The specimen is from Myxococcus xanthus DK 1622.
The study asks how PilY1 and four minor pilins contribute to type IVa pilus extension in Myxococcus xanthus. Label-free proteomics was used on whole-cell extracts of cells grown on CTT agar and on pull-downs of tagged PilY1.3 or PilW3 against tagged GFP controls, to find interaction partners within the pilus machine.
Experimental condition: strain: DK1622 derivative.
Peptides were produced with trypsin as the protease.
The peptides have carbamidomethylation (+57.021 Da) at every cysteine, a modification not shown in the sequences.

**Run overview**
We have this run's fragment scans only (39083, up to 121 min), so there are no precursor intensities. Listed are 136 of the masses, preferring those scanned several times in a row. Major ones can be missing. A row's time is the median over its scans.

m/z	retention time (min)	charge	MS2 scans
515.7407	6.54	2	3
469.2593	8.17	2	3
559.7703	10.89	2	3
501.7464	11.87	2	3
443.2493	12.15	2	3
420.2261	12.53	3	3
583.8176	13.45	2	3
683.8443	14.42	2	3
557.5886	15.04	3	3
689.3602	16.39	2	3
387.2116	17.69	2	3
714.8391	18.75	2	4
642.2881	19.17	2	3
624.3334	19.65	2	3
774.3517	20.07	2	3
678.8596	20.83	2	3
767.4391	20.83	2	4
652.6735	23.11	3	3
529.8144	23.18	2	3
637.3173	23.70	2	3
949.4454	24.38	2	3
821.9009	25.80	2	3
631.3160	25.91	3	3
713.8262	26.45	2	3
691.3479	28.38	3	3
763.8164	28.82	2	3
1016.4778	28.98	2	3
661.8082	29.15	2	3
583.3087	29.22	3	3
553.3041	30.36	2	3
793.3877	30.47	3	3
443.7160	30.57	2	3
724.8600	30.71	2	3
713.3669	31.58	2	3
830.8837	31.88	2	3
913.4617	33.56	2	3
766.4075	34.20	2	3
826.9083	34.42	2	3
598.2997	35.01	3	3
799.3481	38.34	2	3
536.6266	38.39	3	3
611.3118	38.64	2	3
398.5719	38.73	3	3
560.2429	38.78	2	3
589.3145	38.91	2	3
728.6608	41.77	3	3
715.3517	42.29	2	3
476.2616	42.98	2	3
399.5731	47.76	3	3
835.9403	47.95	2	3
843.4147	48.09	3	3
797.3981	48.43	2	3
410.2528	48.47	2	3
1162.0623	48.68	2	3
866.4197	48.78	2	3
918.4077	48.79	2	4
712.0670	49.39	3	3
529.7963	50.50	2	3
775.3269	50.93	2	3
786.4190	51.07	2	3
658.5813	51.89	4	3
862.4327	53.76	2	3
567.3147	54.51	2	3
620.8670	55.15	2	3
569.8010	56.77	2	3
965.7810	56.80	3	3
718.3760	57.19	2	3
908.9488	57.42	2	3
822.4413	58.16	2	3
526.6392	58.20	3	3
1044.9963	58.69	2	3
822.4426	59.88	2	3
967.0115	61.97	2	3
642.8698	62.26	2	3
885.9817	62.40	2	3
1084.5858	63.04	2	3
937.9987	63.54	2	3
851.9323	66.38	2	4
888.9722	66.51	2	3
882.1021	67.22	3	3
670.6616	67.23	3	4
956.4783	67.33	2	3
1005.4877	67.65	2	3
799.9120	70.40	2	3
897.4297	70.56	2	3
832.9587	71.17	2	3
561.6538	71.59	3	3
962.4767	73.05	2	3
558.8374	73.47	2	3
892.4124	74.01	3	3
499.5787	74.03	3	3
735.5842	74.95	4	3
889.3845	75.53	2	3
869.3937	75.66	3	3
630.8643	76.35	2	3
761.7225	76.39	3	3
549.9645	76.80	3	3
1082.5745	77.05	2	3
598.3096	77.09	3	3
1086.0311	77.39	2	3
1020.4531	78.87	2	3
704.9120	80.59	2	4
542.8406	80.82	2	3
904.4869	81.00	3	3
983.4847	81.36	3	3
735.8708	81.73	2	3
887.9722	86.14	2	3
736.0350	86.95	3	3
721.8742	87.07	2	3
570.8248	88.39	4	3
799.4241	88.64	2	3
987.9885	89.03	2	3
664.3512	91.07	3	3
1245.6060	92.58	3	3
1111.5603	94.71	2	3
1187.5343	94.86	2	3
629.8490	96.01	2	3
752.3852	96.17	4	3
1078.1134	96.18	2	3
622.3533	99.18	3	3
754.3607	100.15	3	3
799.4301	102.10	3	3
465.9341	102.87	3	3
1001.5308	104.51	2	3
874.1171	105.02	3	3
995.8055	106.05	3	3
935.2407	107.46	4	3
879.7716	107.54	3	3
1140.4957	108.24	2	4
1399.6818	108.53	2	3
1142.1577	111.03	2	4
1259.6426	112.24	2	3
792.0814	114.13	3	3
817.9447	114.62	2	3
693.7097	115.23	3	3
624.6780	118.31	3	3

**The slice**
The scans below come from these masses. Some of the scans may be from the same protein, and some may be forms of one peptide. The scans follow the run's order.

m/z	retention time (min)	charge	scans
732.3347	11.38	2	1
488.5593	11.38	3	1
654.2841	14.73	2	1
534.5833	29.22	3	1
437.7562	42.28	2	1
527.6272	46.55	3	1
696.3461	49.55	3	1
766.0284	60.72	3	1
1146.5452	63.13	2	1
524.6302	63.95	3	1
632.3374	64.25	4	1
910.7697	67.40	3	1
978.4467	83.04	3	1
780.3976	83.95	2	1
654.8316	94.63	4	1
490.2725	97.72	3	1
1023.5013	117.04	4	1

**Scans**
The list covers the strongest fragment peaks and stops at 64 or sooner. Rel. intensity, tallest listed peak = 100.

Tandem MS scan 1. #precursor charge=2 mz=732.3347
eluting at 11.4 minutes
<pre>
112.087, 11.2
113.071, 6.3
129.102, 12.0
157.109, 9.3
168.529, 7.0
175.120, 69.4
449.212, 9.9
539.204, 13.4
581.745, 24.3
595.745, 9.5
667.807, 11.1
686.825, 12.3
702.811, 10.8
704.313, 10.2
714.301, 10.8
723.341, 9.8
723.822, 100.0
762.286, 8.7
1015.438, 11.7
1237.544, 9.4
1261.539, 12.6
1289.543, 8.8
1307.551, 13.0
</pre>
Annotation: y1 175.120; y9 1015.438; y11 1307.551; b3 449.212; b9^2+ 539.204; b10^2+ 595.745; b11 1289.543; y1-H2O 157.109; precursor-H2O^2+ 723.341; precursor-NH3^2+ 723.822; imm. R-NH3 112.087
Call: RYEGGCHCGLVR (0.90)
Protein: CENP-V/GFA domain-containing protein (MXAN_5977, Q1CZR1)

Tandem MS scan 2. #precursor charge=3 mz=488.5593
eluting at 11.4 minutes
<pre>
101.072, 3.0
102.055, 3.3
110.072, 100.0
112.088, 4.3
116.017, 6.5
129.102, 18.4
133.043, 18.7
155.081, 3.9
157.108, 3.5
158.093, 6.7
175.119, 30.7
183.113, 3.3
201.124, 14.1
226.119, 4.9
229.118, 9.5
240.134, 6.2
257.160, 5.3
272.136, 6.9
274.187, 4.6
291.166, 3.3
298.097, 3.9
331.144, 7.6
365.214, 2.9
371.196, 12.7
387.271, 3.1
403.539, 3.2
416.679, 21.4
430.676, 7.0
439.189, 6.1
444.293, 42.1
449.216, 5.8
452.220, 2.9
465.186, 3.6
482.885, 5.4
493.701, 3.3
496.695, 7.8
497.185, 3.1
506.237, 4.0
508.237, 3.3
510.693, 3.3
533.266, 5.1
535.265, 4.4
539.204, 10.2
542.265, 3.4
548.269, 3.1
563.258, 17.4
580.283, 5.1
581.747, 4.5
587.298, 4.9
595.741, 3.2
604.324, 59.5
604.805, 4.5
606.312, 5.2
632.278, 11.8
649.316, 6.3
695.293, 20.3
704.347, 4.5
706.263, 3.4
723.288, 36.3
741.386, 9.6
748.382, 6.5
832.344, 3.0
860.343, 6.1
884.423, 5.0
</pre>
The same neutral mass as scan 1, at another charge and at about the same time. The peaks in common include that scan's b3, b9^2+, b10^2+ and y1.
Annotation: y1 175.119; y2 274.187; y3 387.271; y4 444.293; y5 604.324; y6 741.386; y6^2+ 371.196; y9^2+ 508.237; b3 449.216; b4 506.237; b5 563.258; b6 723.288; b7 860.343; b7^2+ 430.676; b8^2+ 510.693; b9^2+ 539.204; b10^2+ 595.741; y1-H2O 157.108; y1-NH3 158.093; y2-NH3 257.160; y5-NH3 587.298; b6-NH3 706.263; a5 535.265; a6 695.293; precursor-NH3^3+ 482.885; CH internal 298.097; CGL internal 331.144; imm. E 102.055; imm. H 110.072; imm. R-NH3 112.088; imm. C(cam) 133.043
Call: RYEGGCHCGLVR (0.99)
Protein: CENP-V/GFA domain-containing protein (MXAN_5977, Q1CZR1)

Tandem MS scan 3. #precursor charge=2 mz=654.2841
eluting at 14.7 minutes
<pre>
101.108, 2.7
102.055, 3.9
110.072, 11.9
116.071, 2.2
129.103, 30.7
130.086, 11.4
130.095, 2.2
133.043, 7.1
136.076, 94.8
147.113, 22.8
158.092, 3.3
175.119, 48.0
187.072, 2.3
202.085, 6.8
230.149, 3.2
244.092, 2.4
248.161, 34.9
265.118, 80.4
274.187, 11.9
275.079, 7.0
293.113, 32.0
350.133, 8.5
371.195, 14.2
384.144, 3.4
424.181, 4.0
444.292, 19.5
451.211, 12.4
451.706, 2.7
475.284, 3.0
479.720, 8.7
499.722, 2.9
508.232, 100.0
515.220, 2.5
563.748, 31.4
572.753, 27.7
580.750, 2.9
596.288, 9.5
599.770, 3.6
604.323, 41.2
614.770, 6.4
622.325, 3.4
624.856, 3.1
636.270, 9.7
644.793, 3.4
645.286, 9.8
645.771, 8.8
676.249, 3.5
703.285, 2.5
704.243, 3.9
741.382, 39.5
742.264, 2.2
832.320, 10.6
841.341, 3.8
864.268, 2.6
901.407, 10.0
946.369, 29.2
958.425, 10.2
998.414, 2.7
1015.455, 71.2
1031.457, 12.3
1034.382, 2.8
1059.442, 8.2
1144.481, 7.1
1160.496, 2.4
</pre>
Relative to scan 1, this peptide measures about 156.10 Da lighter. Recurring here: that scan's y1 and y9. Moved by the same mass: that scan's b3 to 293.113 (b2 here).
Annotation: y1 175.119; y2 274.187; y4 444.292; y5 604.323; y6 741.382; y6^2+ 371.195; y7 901.407; y7^2+ 451.211; y8 958.425; y8^2+ 479.720; y9 1015.455; y9^2+ 508.232; y10^2+ 572.753; b2 293.113; b3 350.133; b6 704.243; b7 864.268; b9 1034.382; y1-NH3 158.092; y9-NH3^2+ 499.722; y10-H2O^2+ 563.748; a2 265.118; a6 676.249; precursor-H2O^2+ 645.286; precursor-NH3^2+ 645.771; EG internal 187.072; EGG internal 244.092; GGC internal 275.079; imm. E 102.055; imm. H 110.072; imm. C(cam) 133.043; imm. Y 136.076
Call: YEGGCHCGLVR (0.99)
Protein: CENP-V/GFA domain-containing protein (MXAN_5977, Q1CZR1)
Probable second peptide in the scan: DRENMGENITK, charge 2, m/z 653.81; its peaks: y1 147.113; y2 248.161; y4 475.284; b4 515.220; b6 703.285; b7 832.320; b8 946.369; b10 1160.496

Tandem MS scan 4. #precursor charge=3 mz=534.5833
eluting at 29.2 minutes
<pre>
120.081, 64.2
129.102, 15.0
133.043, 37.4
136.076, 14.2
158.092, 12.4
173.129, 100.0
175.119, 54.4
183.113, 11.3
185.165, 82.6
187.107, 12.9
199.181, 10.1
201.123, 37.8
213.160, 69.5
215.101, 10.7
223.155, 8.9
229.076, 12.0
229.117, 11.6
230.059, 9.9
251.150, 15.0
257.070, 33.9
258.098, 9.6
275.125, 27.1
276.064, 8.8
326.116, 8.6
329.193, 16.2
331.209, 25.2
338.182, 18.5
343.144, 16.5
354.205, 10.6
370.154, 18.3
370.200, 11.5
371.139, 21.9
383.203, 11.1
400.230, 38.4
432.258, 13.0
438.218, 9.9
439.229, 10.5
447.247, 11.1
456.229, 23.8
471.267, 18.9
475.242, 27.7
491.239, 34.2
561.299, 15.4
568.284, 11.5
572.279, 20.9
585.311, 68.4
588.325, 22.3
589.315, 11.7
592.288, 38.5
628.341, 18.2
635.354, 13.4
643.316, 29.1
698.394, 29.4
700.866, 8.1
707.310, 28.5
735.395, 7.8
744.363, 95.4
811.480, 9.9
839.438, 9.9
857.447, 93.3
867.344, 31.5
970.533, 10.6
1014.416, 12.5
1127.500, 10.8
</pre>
Annotation: y1 175.119; y3 331.209; y4 491.239; y5 592.288; y6 707.310; y7 867.344; y8 1014.416; y9 1127.500; b2 201.123; b3 338.182; b4 475.242; b5 588.325; b6 735.395; y1-NH3 158.092; b2-H2O 183.113; b4-H2O^2+ 229.117; a2 173.129; a4 447.247; imm. F 120.081; imm. C(cam) 133.043
Call: SIHHLFCDTCGVR (0.99)
Protein: CENP-V/GFA domain-containing protein (MXAN_5977, Q1CZR1)
Probable second peptide in the scan: VLITANEGPR, charge 2, m/z 535.30; its peaks: b2 213.160; y3 329.193; y5 572.279; y6 643.316; y7 744.363; y8 857.447; y9 970.533

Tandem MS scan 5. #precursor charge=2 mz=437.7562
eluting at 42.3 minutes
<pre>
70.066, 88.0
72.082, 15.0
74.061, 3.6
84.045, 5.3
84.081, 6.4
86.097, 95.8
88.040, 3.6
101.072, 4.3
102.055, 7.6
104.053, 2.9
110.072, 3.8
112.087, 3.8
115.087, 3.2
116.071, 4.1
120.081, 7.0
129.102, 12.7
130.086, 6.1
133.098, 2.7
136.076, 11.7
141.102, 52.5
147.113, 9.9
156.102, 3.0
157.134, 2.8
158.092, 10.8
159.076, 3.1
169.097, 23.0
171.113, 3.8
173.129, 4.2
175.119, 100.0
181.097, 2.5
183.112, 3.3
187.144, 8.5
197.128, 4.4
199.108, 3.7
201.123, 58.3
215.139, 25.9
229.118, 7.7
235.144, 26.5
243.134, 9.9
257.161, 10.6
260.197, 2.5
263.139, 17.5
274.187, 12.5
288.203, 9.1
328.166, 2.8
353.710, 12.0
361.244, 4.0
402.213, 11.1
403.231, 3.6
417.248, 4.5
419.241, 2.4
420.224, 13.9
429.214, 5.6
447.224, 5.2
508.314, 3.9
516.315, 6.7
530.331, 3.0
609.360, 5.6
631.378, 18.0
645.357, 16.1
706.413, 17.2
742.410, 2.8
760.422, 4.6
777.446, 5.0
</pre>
Annotation: y1 147.113; y2 260.197; y3 361.244; y4 508.314; y5 609.360; y6 706.413; y6^2+ 353.710; y7 777.446; b2 169.097; y1-H2O 129.102; y1-NH3 130.086; y7-NH3 760.422; a2 141.102; PTFT internal 447.224; imm. P 70.066; imm. T 74.061; imm. K-NH3 84.081; imm. L/I 86.097; imm. F 120.081
Call: PAPTFTLK (0.90)

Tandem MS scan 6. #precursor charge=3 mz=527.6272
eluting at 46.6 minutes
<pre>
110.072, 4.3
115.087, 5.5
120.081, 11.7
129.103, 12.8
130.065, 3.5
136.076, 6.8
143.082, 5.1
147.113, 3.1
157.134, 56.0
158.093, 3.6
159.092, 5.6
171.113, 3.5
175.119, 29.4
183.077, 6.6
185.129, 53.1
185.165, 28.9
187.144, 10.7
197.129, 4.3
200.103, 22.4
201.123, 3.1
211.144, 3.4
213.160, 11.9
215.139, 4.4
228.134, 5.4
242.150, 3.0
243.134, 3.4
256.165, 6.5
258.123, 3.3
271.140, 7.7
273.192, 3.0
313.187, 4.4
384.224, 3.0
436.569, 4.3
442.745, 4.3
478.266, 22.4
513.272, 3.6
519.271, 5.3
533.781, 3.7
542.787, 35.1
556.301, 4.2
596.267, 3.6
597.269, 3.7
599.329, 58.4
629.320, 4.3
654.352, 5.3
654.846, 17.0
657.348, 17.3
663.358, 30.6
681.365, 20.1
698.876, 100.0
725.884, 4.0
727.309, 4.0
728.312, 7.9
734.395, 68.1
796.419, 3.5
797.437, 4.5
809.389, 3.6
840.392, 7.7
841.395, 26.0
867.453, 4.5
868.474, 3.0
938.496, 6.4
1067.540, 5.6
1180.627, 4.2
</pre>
Annotation: y1 175.119; y5 657.348; y7^2+ 442.745; y8^2+ 478.266; y9^2+ 542.787; y10^2+ 599.329; y11^2+ 663.358; y12^2+ 698.876; y13^2+ 734.395; b2 185.129; b3 256.165; b4 384.224; y1-NH3 158.093; y6-NH3 796.419; y7-NH3 867.453; y8-NH3 938.496; y9-NH3 1067.540; y9-H2O^2+ 533.781; y10-NH3 1180.627; y11-H2O^2+ 654.352; y11-NH3^2+ 654.846; y13-NH3^2+ 725.884; a2 157.134; AA-CO internal 115.087; AA internal 143.082; AQ internal 200.103; LE-CO internal 215.139; QL internal 242.150; LE internal 243.134; WA internal 258.123; AAQ internal 271.140; AQL internal 313.187; imm. W 159.092
Call: LAAQLEAARPWAQR (0.99)
Protein: 6-aminohexanoate-cyclic-dimer hydrolase (nylA, Q1CYM7)

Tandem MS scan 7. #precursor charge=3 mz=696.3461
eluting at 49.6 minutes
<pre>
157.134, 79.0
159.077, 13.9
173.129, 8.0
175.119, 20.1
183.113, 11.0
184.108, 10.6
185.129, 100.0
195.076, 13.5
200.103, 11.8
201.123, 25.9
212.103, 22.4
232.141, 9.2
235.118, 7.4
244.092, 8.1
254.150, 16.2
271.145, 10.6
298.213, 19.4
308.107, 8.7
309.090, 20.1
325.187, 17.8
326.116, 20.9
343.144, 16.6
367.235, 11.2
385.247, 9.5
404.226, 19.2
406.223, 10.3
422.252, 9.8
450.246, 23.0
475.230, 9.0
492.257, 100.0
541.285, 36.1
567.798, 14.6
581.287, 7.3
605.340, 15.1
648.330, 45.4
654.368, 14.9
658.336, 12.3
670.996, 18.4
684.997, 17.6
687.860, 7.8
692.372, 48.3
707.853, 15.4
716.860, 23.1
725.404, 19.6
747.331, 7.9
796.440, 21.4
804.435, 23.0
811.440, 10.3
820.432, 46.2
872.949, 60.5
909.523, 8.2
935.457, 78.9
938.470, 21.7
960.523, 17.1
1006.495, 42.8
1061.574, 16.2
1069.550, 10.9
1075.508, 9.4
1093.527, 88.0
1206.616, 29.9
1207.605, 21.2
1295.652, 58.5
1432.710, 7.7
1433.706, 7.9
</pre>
Annotation: y1 175.119; y4 404.226; y5 541.285; y5^2+ 271.145; y6 654.368; y7 725.404; y8 796.440; y9 909.523; y10 1069.550; y12 1295.652; y12^2+ 648.330; y13 1432.710; y13^2+ 716.860; y17^2+ 872.949; y18^2+ 938.470; y19^3+ 658.336; b2 212.103; b3 343.144; y13-H2O^2+ 707.853; b2-NH3 195.076; b3-NH3 326.116; a2 184.108; GAA internal 200.103; y13 13C 1433.706
Call: NPMGAAIHPECLAAIHSAAR (0.99)
Protein: 6-aminohexanoate-cyclic-dimer hydrolase (nylA, Q1CYM7)

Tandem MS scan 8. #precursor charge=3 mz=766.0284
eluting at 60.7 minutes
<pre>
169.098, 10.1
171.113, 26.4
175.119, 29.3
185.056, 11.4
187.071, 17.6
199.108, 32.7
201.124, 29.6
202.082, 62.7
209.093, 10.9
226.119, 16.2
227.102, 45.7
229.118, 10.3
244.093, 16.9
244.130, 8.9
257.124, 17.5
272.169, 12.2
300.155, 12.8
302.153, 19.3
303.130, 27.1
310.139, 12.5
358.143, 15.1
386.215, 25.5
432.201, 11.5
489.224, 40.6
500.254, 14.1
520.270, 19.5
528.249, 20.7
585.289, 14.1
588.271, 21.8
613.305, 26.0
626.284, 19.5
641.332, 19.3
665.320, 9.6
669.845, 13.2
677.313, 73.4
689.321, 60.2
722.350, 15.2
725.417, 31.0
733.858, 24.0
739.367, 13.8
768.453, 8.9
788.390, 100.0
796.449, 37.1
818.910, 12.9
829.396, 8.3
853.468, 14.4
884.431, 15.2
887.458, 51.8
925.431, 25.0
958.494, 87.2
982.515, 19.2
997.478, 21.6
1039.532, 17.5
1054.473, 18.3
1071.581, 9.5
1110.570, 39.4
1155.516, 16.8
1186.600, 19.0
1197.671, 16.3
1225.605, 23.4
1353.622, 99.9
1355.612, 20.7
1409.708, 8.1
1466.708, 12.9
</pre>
Annotation: y1 175.119; y3 432.201; y4 489.224; y5 626.284; y6 739.367; y8 925.431; y9 1054.473; y10 1155.516; y12 1353.622; y12^2+ 677.313; y13 1466.708; y13^2+ 733.858; y15^2+ 818.910; y16^2+ 884.431; y18^2+ 997.478; y18^3+ 665.320; b2 202.082; b3 303.130; b2-NH3 185.056; PTT internal 300.155; MGL internal 302.153; PEM internal 358.143; PEMGL internal 528.249; PEMGLL internal 641.332
Call: SNTPEMGLLPTTEGELHGPCR (0.99)
Protein: 6-aminohexanoate-cyclic-dimer hydrolase (nylA, Q1CYM7)
Probable second peptide in the scan: RPLMGAVAGEGADLAVVTSDNPR, charge 3, m/z 766.06; its peaks: y3 386.215; y5 588.271; y6 689.321; b7 725.417; y7 788.390; b8 796.449; b9 853.468; y8 887.458; y9 958.494; b10 982.515; b11 1039.532; y10 1071.581; b12 1110.570; y11 1186.600; b13 1225.605

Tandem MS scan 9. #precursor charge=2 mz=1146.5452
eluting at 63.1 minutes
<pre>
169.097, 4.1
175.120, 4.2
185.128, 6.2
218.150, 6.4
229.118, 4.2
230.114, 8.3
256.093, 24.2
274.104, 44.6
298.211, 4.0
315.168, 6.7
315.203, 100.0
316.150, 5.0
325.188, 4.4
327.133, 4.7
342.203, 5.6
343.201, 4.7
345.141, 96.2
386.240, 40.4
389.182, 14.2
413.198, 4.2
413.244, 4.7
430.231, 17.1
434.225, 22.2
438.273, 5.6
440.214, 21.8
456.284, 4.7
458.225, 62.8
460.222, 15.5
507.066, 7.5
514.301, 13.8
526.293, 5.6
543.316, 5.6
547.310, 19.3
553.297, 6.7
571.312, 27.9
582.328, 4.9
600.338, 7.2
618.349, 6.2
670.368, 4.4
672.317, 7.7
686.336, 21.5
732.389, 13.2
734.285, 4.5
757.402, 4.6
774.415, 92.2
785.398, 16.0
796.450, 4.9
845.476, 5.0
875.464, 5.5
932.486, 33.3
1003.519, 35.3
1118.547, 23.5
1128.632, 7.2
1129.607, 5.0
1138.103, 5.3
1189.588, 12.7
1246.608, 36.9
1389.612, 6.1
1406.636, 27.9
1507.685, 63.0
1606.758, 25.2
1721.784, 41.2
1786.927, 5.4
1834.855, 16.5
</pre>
Annotation: y2 218.150; y3 315.203; y4 386.240; y5 514.301; y7 774.415; y8 875.464; y9 932.486; y10 1003.519; y11 1118.547; y12 1189.588; y13 1246.608; y14 1406.636; y15 1507.685; y16 1606.758; y17 1721.784; y18 1834.855; b3 274.104; b4 345.141; b5 458.225; b6 571.312; b7 686.336; b8 785.398; y14-NH3 1389.612; b3-H2O 256.093; b4-H2O 327.133; b5-H2O 440.214; b6-H2O 553.297; a5 430.231; a6 543.316; AP internal 169.097; AL internal 185.128; LD internal 229.118; SAA internal 230.114; ALL internal 298.211; DVT internal 316.150; LLD internal 342.203; PYQ internal 389.182; PYQA internal 460.222
Call: DSAALLDVTCGADAGTPYQAPAK (0.99)
Protein: 6-aminohexanoate-cyclic-dimer hydrolase (nylA, Q1CYM7)

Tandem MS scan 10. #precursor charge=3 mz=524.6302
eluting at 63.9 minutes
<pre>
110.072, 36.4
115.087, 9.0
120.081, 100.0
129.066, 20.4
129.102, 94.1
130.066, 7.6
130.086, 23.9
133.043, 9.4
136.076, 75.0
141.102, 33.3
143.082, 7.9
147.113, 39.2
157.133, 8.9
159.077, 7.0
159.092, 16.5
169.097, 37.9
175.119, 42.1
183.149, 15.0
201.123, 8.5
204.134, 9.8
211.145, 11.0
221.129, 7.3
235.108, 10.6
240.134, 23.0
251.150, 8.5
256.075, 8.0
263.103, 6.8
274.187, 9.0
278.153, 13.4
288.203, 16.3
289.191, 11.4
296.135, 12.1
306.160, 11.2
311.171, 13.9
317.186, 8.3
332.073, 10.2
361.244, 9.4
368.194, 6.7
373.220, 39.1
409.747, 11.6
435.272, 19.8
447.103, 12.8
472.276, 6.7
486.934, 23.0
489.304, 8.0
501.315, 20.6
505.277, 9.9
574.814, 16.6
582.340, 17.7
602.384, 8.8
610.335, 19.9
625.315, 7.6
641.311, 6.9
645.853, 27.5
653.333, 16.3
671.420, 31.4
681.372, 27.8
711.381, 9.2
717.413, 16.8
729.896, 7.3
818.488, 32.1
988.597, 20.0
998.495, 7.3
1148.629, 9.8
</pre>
Annotation: y1 175.119; y3 373.220; y4 501.315; y6 671.420; y7 818.488; y7^2+ 409.747; y9 988.597; y10 1148.629; y10^2+ 574.814; y11^2+ 610.335; y12^2+ 645.853; y13^2+ 681.372; y14^2+ 729.896; y14^3+ 486.934; b2 211.145; b7 641.311; a2 183.149; PAA internal 240.134; PAAA internal 311.171; imm. F 120.081; imm. C(cam) 133.043
Call: IPAAACGLFGLKPTR (0.99)
Protein: 6-aminohexanoate-cyclic-dimer hydrolase (nylA, Q1CYM7)
Probable second peptide in the scan: YSAHLTGEEFFLR, charge 3, m/z 523.93; its peaks: y2 288.203; y3 435.272; y4 582.340; y5 711.381; y8 998.495

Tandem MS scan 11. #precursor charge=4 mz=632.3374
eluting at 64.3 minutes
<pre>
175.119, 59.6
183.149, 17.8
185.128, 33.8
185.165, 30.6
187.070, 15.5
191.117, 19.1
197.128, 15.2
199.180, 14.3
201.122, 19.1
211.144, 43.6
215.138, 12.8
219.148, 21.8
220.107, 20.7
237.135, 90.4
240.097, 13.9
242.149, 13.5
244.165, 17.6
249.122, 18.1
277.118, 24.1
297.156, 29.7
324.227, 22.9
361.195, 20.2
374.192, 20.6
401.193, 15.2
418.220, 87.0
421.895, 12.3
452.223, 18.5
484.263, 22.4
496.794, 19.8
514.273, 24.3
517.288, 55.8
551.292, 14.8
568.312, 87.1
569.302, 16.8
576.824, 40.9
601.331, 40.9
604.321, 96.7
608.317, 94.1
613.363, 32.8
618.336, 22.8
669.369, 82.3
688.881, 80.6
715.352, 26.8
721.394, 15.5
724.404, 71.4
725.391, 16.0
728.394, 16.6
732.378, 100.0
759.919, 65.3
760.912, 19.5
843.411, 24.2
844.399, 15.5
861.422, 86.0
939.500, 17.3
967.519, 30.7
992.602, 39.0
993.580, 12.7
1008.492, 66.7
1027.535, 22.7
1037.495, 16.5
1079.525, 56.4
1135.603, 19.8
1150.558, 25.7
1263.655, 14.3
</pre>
Annotation: y1 175.119; y2 361.195; y3 418.220; y4 517.288; y5 604.321; y6 732.378; y7 861.422; y8 1008.492; y9 1079.525; y10 1150.558; b2 237.135; b3 374.192; b5 601.331; b9 967.519; b9^2+ 484.263; b11 1135.603; b11^2+ 568.312; b12^3+ 421.895; b13^2+ 688.881; b14^2+ 724.404; b15^2+ 759.919; y3-NH3 401.193; y6-NH3 715.352; y7-H2O 843.411; y7-NH3 844.399; precursor^2+ 1263.655; IA internal 185.128; QI internal 242.149; FE-CO internal 249.122; FE internal 277.118; PAQ internal 297.156
Call: VHHARPPATPAQIAAFEQSVGWR (0.90)
Protein: Knr4/Smi1-like domain-containing protein (MXAN_6559, Q1CY42)

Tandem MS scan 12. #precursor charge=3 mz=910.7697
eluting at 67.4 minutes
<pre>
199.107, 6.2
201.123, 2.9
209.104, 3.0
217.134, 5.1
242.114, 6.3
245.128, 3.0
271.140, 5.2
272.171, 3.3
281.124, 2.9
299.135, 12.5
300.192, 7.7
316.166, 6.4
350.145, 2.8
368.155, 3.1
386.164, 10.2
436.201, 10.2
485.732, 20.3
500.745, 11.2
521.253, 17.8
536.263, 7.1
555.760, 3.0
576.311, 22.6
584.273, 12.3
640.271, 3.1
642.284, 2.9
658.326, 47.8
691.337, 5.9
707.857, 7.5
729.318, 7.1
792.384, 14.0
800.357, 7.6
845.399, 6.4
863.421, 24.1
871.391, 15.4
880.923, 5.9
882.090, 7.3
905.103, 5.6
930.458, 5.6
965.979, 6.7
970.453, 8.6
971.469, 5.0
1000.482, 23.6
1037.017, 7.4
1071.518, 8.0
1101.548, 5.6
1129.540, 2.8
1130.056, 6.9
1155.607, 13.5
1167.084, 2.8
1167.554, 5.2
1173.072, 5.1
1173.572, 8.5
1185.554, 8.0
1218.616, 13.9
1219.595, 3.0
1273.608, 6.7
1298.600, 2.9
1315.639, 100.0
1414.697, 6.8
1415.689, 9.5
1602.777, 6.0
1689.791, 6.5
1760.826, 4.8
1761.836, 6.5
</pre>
Annotation: y6 576.311; y7 691.337; y8 792.384; y9 863.421; y10 1000.482; y10^2+ 500.745; y11 1071.518; y11^2+ 536.263; y13 1315.639; y13^2+ 658.326; y14 1414.697; y14^2+ 707.857; y16 1602.777; y17 1689.791; y17^2+ 845.399; y18 1760.826; y18^2+ 880.923; y19^2+ 930.458; y20^2+ 965.979; y22^2+ 1037.017; y25^2+ 1129.540; y26^2+ 1173.072; y29^2+ 1273.608; b3 242.114; b4 299.135; b5 386.164; b10 729.318; b11 800.357; b12 871.391; b13 970.453; b16 1185.554; b4-H2O 281.124; b5-H2O 368.155; b9-H2O 640.271; b16-H2O 1167.554; a4 271.140; precursor-NH3^3+ 905.103; SI internal 201.123; AH internal 209.104; PF-CO internal 217.134; PF internal 245.128; PFA internal 316.166; y26^2+ 13C 1173.572; y14 13C 1415.689; y18 13C 1761.836
Call: SPGGSSGGAAAAVASGMVPFAHATDSGGSIR (0.99)
Protein: 6-aminohexanoate-cyclic-dimer hydrolase (nylA, Q1CYM7)

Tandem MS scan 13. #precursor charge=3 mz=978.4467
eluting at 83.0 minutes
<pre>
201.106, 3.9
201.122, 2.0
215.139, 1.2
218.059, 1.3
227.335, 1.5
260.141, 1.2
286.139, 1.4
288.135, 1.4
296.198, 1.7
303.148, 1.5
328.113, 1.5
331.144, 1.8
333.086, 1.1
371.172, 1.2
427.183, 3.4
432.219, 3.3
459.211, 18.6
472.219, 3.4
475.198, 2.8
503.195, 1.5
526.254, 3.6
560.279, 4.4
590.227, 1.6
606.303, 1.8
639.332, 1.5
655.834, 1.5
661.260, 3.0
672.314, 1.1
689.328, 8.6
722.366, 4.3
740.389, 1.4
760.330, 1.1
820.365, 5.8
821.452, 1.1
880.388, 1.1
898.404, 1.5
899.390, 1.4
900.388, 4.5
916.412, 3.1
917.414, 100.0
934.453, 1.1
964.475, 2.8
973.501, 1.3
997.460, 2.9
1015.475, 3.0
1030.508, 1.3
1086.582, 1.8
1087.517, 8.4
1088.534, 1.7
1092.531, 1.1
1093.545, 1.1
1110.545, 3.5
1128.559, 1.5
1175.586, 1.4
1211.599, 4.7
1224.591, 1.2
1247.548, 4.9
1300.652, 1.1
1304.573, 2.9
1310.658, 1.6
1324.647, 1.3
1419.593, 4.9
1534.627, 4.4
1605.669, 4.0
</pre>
Annotation: no ion series assigned
Call: not identified

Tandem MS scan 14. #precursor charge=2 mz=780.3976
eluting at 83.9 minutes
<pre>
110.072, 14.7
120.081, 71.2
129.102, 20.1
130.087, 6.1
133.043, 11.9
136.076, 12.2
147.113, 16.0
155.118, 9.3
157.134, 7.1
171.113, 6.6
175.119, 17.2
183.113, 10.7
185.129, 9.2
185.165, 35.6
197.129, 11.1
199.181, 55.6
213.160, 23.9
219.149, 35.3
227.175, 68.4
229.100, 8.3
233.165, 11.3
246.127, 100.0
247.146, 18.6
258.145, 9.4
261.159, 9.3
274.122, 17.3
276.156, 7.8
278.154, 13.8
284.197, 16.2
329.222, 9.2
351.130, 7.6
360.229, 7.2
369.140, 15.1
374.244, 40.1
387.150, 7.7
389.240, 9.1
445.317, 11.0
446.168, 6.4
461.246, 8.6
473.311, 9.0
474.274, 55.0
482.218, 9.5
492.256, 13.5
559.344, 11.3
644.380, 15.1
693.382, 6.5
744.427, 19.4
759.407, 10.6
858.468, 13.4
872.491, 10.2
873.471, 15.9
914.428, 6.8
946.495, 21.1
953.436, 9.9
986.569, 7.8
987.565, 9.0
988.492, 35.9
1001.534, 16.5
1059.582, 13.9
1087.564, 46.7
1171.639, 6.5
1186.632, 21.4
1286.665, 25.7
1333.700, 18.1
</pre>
Annotation: y1 147.113; y2 278.154; y4 474.274; y6 644.380; y7 759.407; y8 872.491; y9 1001.534; y11 1171.639; y12 1286.665; b2 274.122; b4 446.168; y1-H2O 129.102; y1-NH3 130.087; a1 133.043; a2 246.127
Call: CLDGIELDGLPVMK (0.99)
Protein: CENP-V/GFA domain-containing protein (MXAN_5977, Q1CZR1)
Probable second peptide in the scan: LLFVVDEGQGLIEK, charge 2, m/z 780.44; its peaks: b2 227.175; y2 276.156; b3 374.244; y3 389.240; b4 473.311; y5 559.344; y7 744.427; b8 873.471; y9 988.492; y10 1087.564; y11 1186.632; y12 1333.700

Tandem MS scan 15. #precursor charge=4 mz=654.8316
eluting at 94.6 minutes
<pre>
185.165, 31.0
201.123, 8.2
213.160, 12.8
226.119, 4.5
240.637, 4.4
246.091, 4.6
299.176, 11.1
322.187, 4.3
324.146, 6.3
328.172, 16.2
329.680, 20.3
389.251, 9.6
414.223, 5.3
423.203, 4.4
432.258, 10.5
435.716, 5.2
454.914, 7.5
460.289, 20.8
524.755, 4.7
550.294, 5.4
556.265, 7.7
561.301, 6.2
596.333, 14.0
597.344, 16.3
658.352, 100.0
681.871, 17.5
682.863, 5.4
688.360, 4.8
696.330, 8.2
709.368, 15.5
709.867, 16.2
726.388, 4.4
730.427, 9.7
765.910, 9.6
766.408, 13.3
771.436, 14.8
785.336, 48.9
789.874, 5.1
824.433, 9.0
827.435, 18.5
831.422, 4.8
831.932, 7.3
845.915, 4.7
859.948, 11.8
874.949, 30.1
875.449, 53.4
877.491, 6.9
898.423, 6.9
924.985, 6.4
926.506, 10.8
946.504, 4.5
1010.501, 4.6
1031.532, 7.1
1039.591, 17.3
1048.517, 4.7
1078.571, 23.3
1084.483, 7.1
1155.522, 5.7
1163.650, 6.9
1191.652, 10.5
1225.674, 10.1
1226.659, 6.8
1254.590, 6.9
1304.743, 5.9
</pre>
Annotation: y3 389.251; y4 460.289; y5 597.344; y5^2+ 299.176; y6 726.388; y7 827.435; y7^2+ 414.223; y8 926.506; y9 1039.591; y10 1225.674; y11^2+ 681.871; y11^3+ 454.914; y14^2+ 824.433; y15^2+ 859.948; b3 328.172; b5 556.265; b8 785.336; b9 898.423; b11 1084.483; b12 1155.522; b13 1254.590; b14^2+ 696.330; b16^2+ 845.915; b19^2+ 1010.501; y6-NH3 709.368; MGG internal 246.091; HAL internal 322.187
Call: GRNPMGGDIADAVHWLVTEHALTR (0.99)
Protein: 6-aminohexanoate-cyclic-dimer hydrolase (nylA, Q1CYM7)
Probable second peptide in the scan: LRLPSYFSNLLPEGSLR, charge 3, m/z 654.70; its peaks: y4 432.258; y5 561.301; y6 658.352; b6 730.427; y7 771.436; b7 877.491; b9 1078.571; b10 1191.652; b11 1304.743

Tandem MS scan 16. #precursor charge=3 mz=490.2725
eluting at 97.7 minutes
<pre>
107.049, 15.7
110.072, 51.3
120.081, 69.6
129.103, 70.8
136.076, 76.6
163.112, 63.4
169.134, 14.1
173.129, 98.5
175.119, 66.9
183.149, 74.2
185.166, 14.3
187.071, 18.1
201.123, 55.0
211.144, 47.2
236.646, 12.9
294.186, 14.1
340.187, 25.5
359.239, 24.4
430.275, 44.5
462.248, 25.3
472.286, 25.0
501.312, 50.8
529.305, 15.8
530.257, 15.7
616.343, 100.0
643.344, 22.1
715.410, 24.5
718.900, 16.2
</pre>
Annotation: y1 175.119; y3 359.239; y4 430.275; y5 501.312; y6 616.343; y7 715.410; PLE internal 340.187
Call: EATPLELVDAAIAR (0.90)
Protein: 6-aminohexanoate-cyclic-dimer hydrolase (nylA, Q1CYM7)

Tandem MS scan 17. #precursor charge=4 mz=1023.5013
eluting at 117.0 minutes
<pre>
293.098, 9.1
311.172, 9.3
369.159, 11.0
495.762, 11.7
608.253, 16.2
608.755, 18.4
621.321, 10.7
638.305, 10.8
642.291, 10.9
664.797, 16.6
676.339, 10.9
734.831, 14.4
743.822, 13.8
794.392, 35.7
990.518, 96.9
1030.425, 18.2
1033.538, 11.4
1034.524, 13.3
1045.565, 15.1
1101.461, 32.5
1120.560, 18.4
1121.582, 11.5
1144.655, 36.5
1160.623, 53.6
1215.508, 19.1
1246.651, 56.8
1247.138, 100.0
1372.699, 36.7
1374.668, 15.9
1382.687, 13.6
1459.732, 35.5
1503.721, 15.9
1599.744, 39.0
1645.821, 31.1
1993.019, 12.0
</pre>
Annotation: y5 638.305; y7 794.392; y9 990.518; y9^2+ 495.762; y11 1160.623; y13 1372.699; y14 1459.732; y15 1645.821; y18 1993.019; y23^2+ 1246.651; b7 642.291; b10 1030.425; b11 1101.461; b12 1215.508; b12^2+ 608.253; b13^2+ 664.797; b15^2+ 743.822; b16 1599.744; b15-H2O^2+ 734.831; b12^2+ 13C 608.755
Call: AGAFASHCPMANITGLPAMSLPLHWSPDGLPVGVQFMGR (0.90)
Protein: 6-aminohexanoate-cyclic-dimer hydrolase (nylA, Q1CYM7)

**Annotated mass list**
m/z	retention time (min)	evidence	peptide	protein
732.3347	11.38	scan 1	RYEGGCHCGLVR	CENP-V/GFA domain-containing protein (Q1CZR1)
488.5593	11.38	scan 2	RYEGGCHCGLVR	CENP-V/GFA domain-containing protein (Q1CZR1)
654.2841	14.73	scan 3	YEGGCHCGLVR	CENP-V/GFA domain-containing protein (Q1CZR1)
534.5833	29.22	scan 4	SIHHLFCDTCGVR	CENP-V/GFA domain-containing protein (Q1CZR1)
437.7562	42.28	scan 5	PAPTFTLK	-
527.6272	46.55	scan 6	LAAQLEAARPWAQR	nylA
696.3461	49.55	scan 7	NPMGAAIHPECLAAIHSAAR	nylA
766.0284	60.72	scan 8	SNTPEMGLLPTTEGELHGPCR	nylA
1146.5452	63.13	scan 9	DSAALLDVTCGADAGTPYQAPAK	nylA
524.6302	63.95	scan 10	IPAAACGLFGLKPTR	nylA
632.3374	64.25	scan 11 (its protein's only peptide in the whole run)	VHHARPPATPAQIAAFEQSVGWR	Knr4/Smi1-like domain-containing protein (Q1CY42) (rests on one peptide)
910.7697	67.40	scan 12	SPGGSSGGAAAAVASGMVPFAHATDSGGSIR	nylA
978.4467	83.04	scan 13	not assigned	-
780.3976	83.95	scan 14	CLDGIELDGLPVMK	CENP-V/GFA domain-containing protein (Q1CZR1)
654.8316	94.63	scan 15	GRNPMGGDIADAVHWLVTEHALTR	nylA
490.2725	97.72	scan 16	EATPLELVDAAIAR	nylA
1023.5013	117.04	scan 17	AGAFASHCPMANITGLPAMSLPLHWSPDGLPVGVQFMGR	nylA

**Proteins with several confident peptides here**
- Scans 1, 2, 3, 4 and 14: 4 peptides of CENP-V/GFA domain-containing protein (MXAN_5977, Q1CZR1). These scans cover residues 19-30, 82-94 and 114-127 of its 133 residues.
- Scans 6, 7, 8, 9, 10, 12, 15, 16 and 17: 9 peptides of 6-aminohexanoate-cyclic-dimer hydrolase (nylA, Q1CYM7). These scans cover residues 20-33, 117-137, 145-214, 218-240, 263-282, 408-446 and 456-469 of its 475 residues.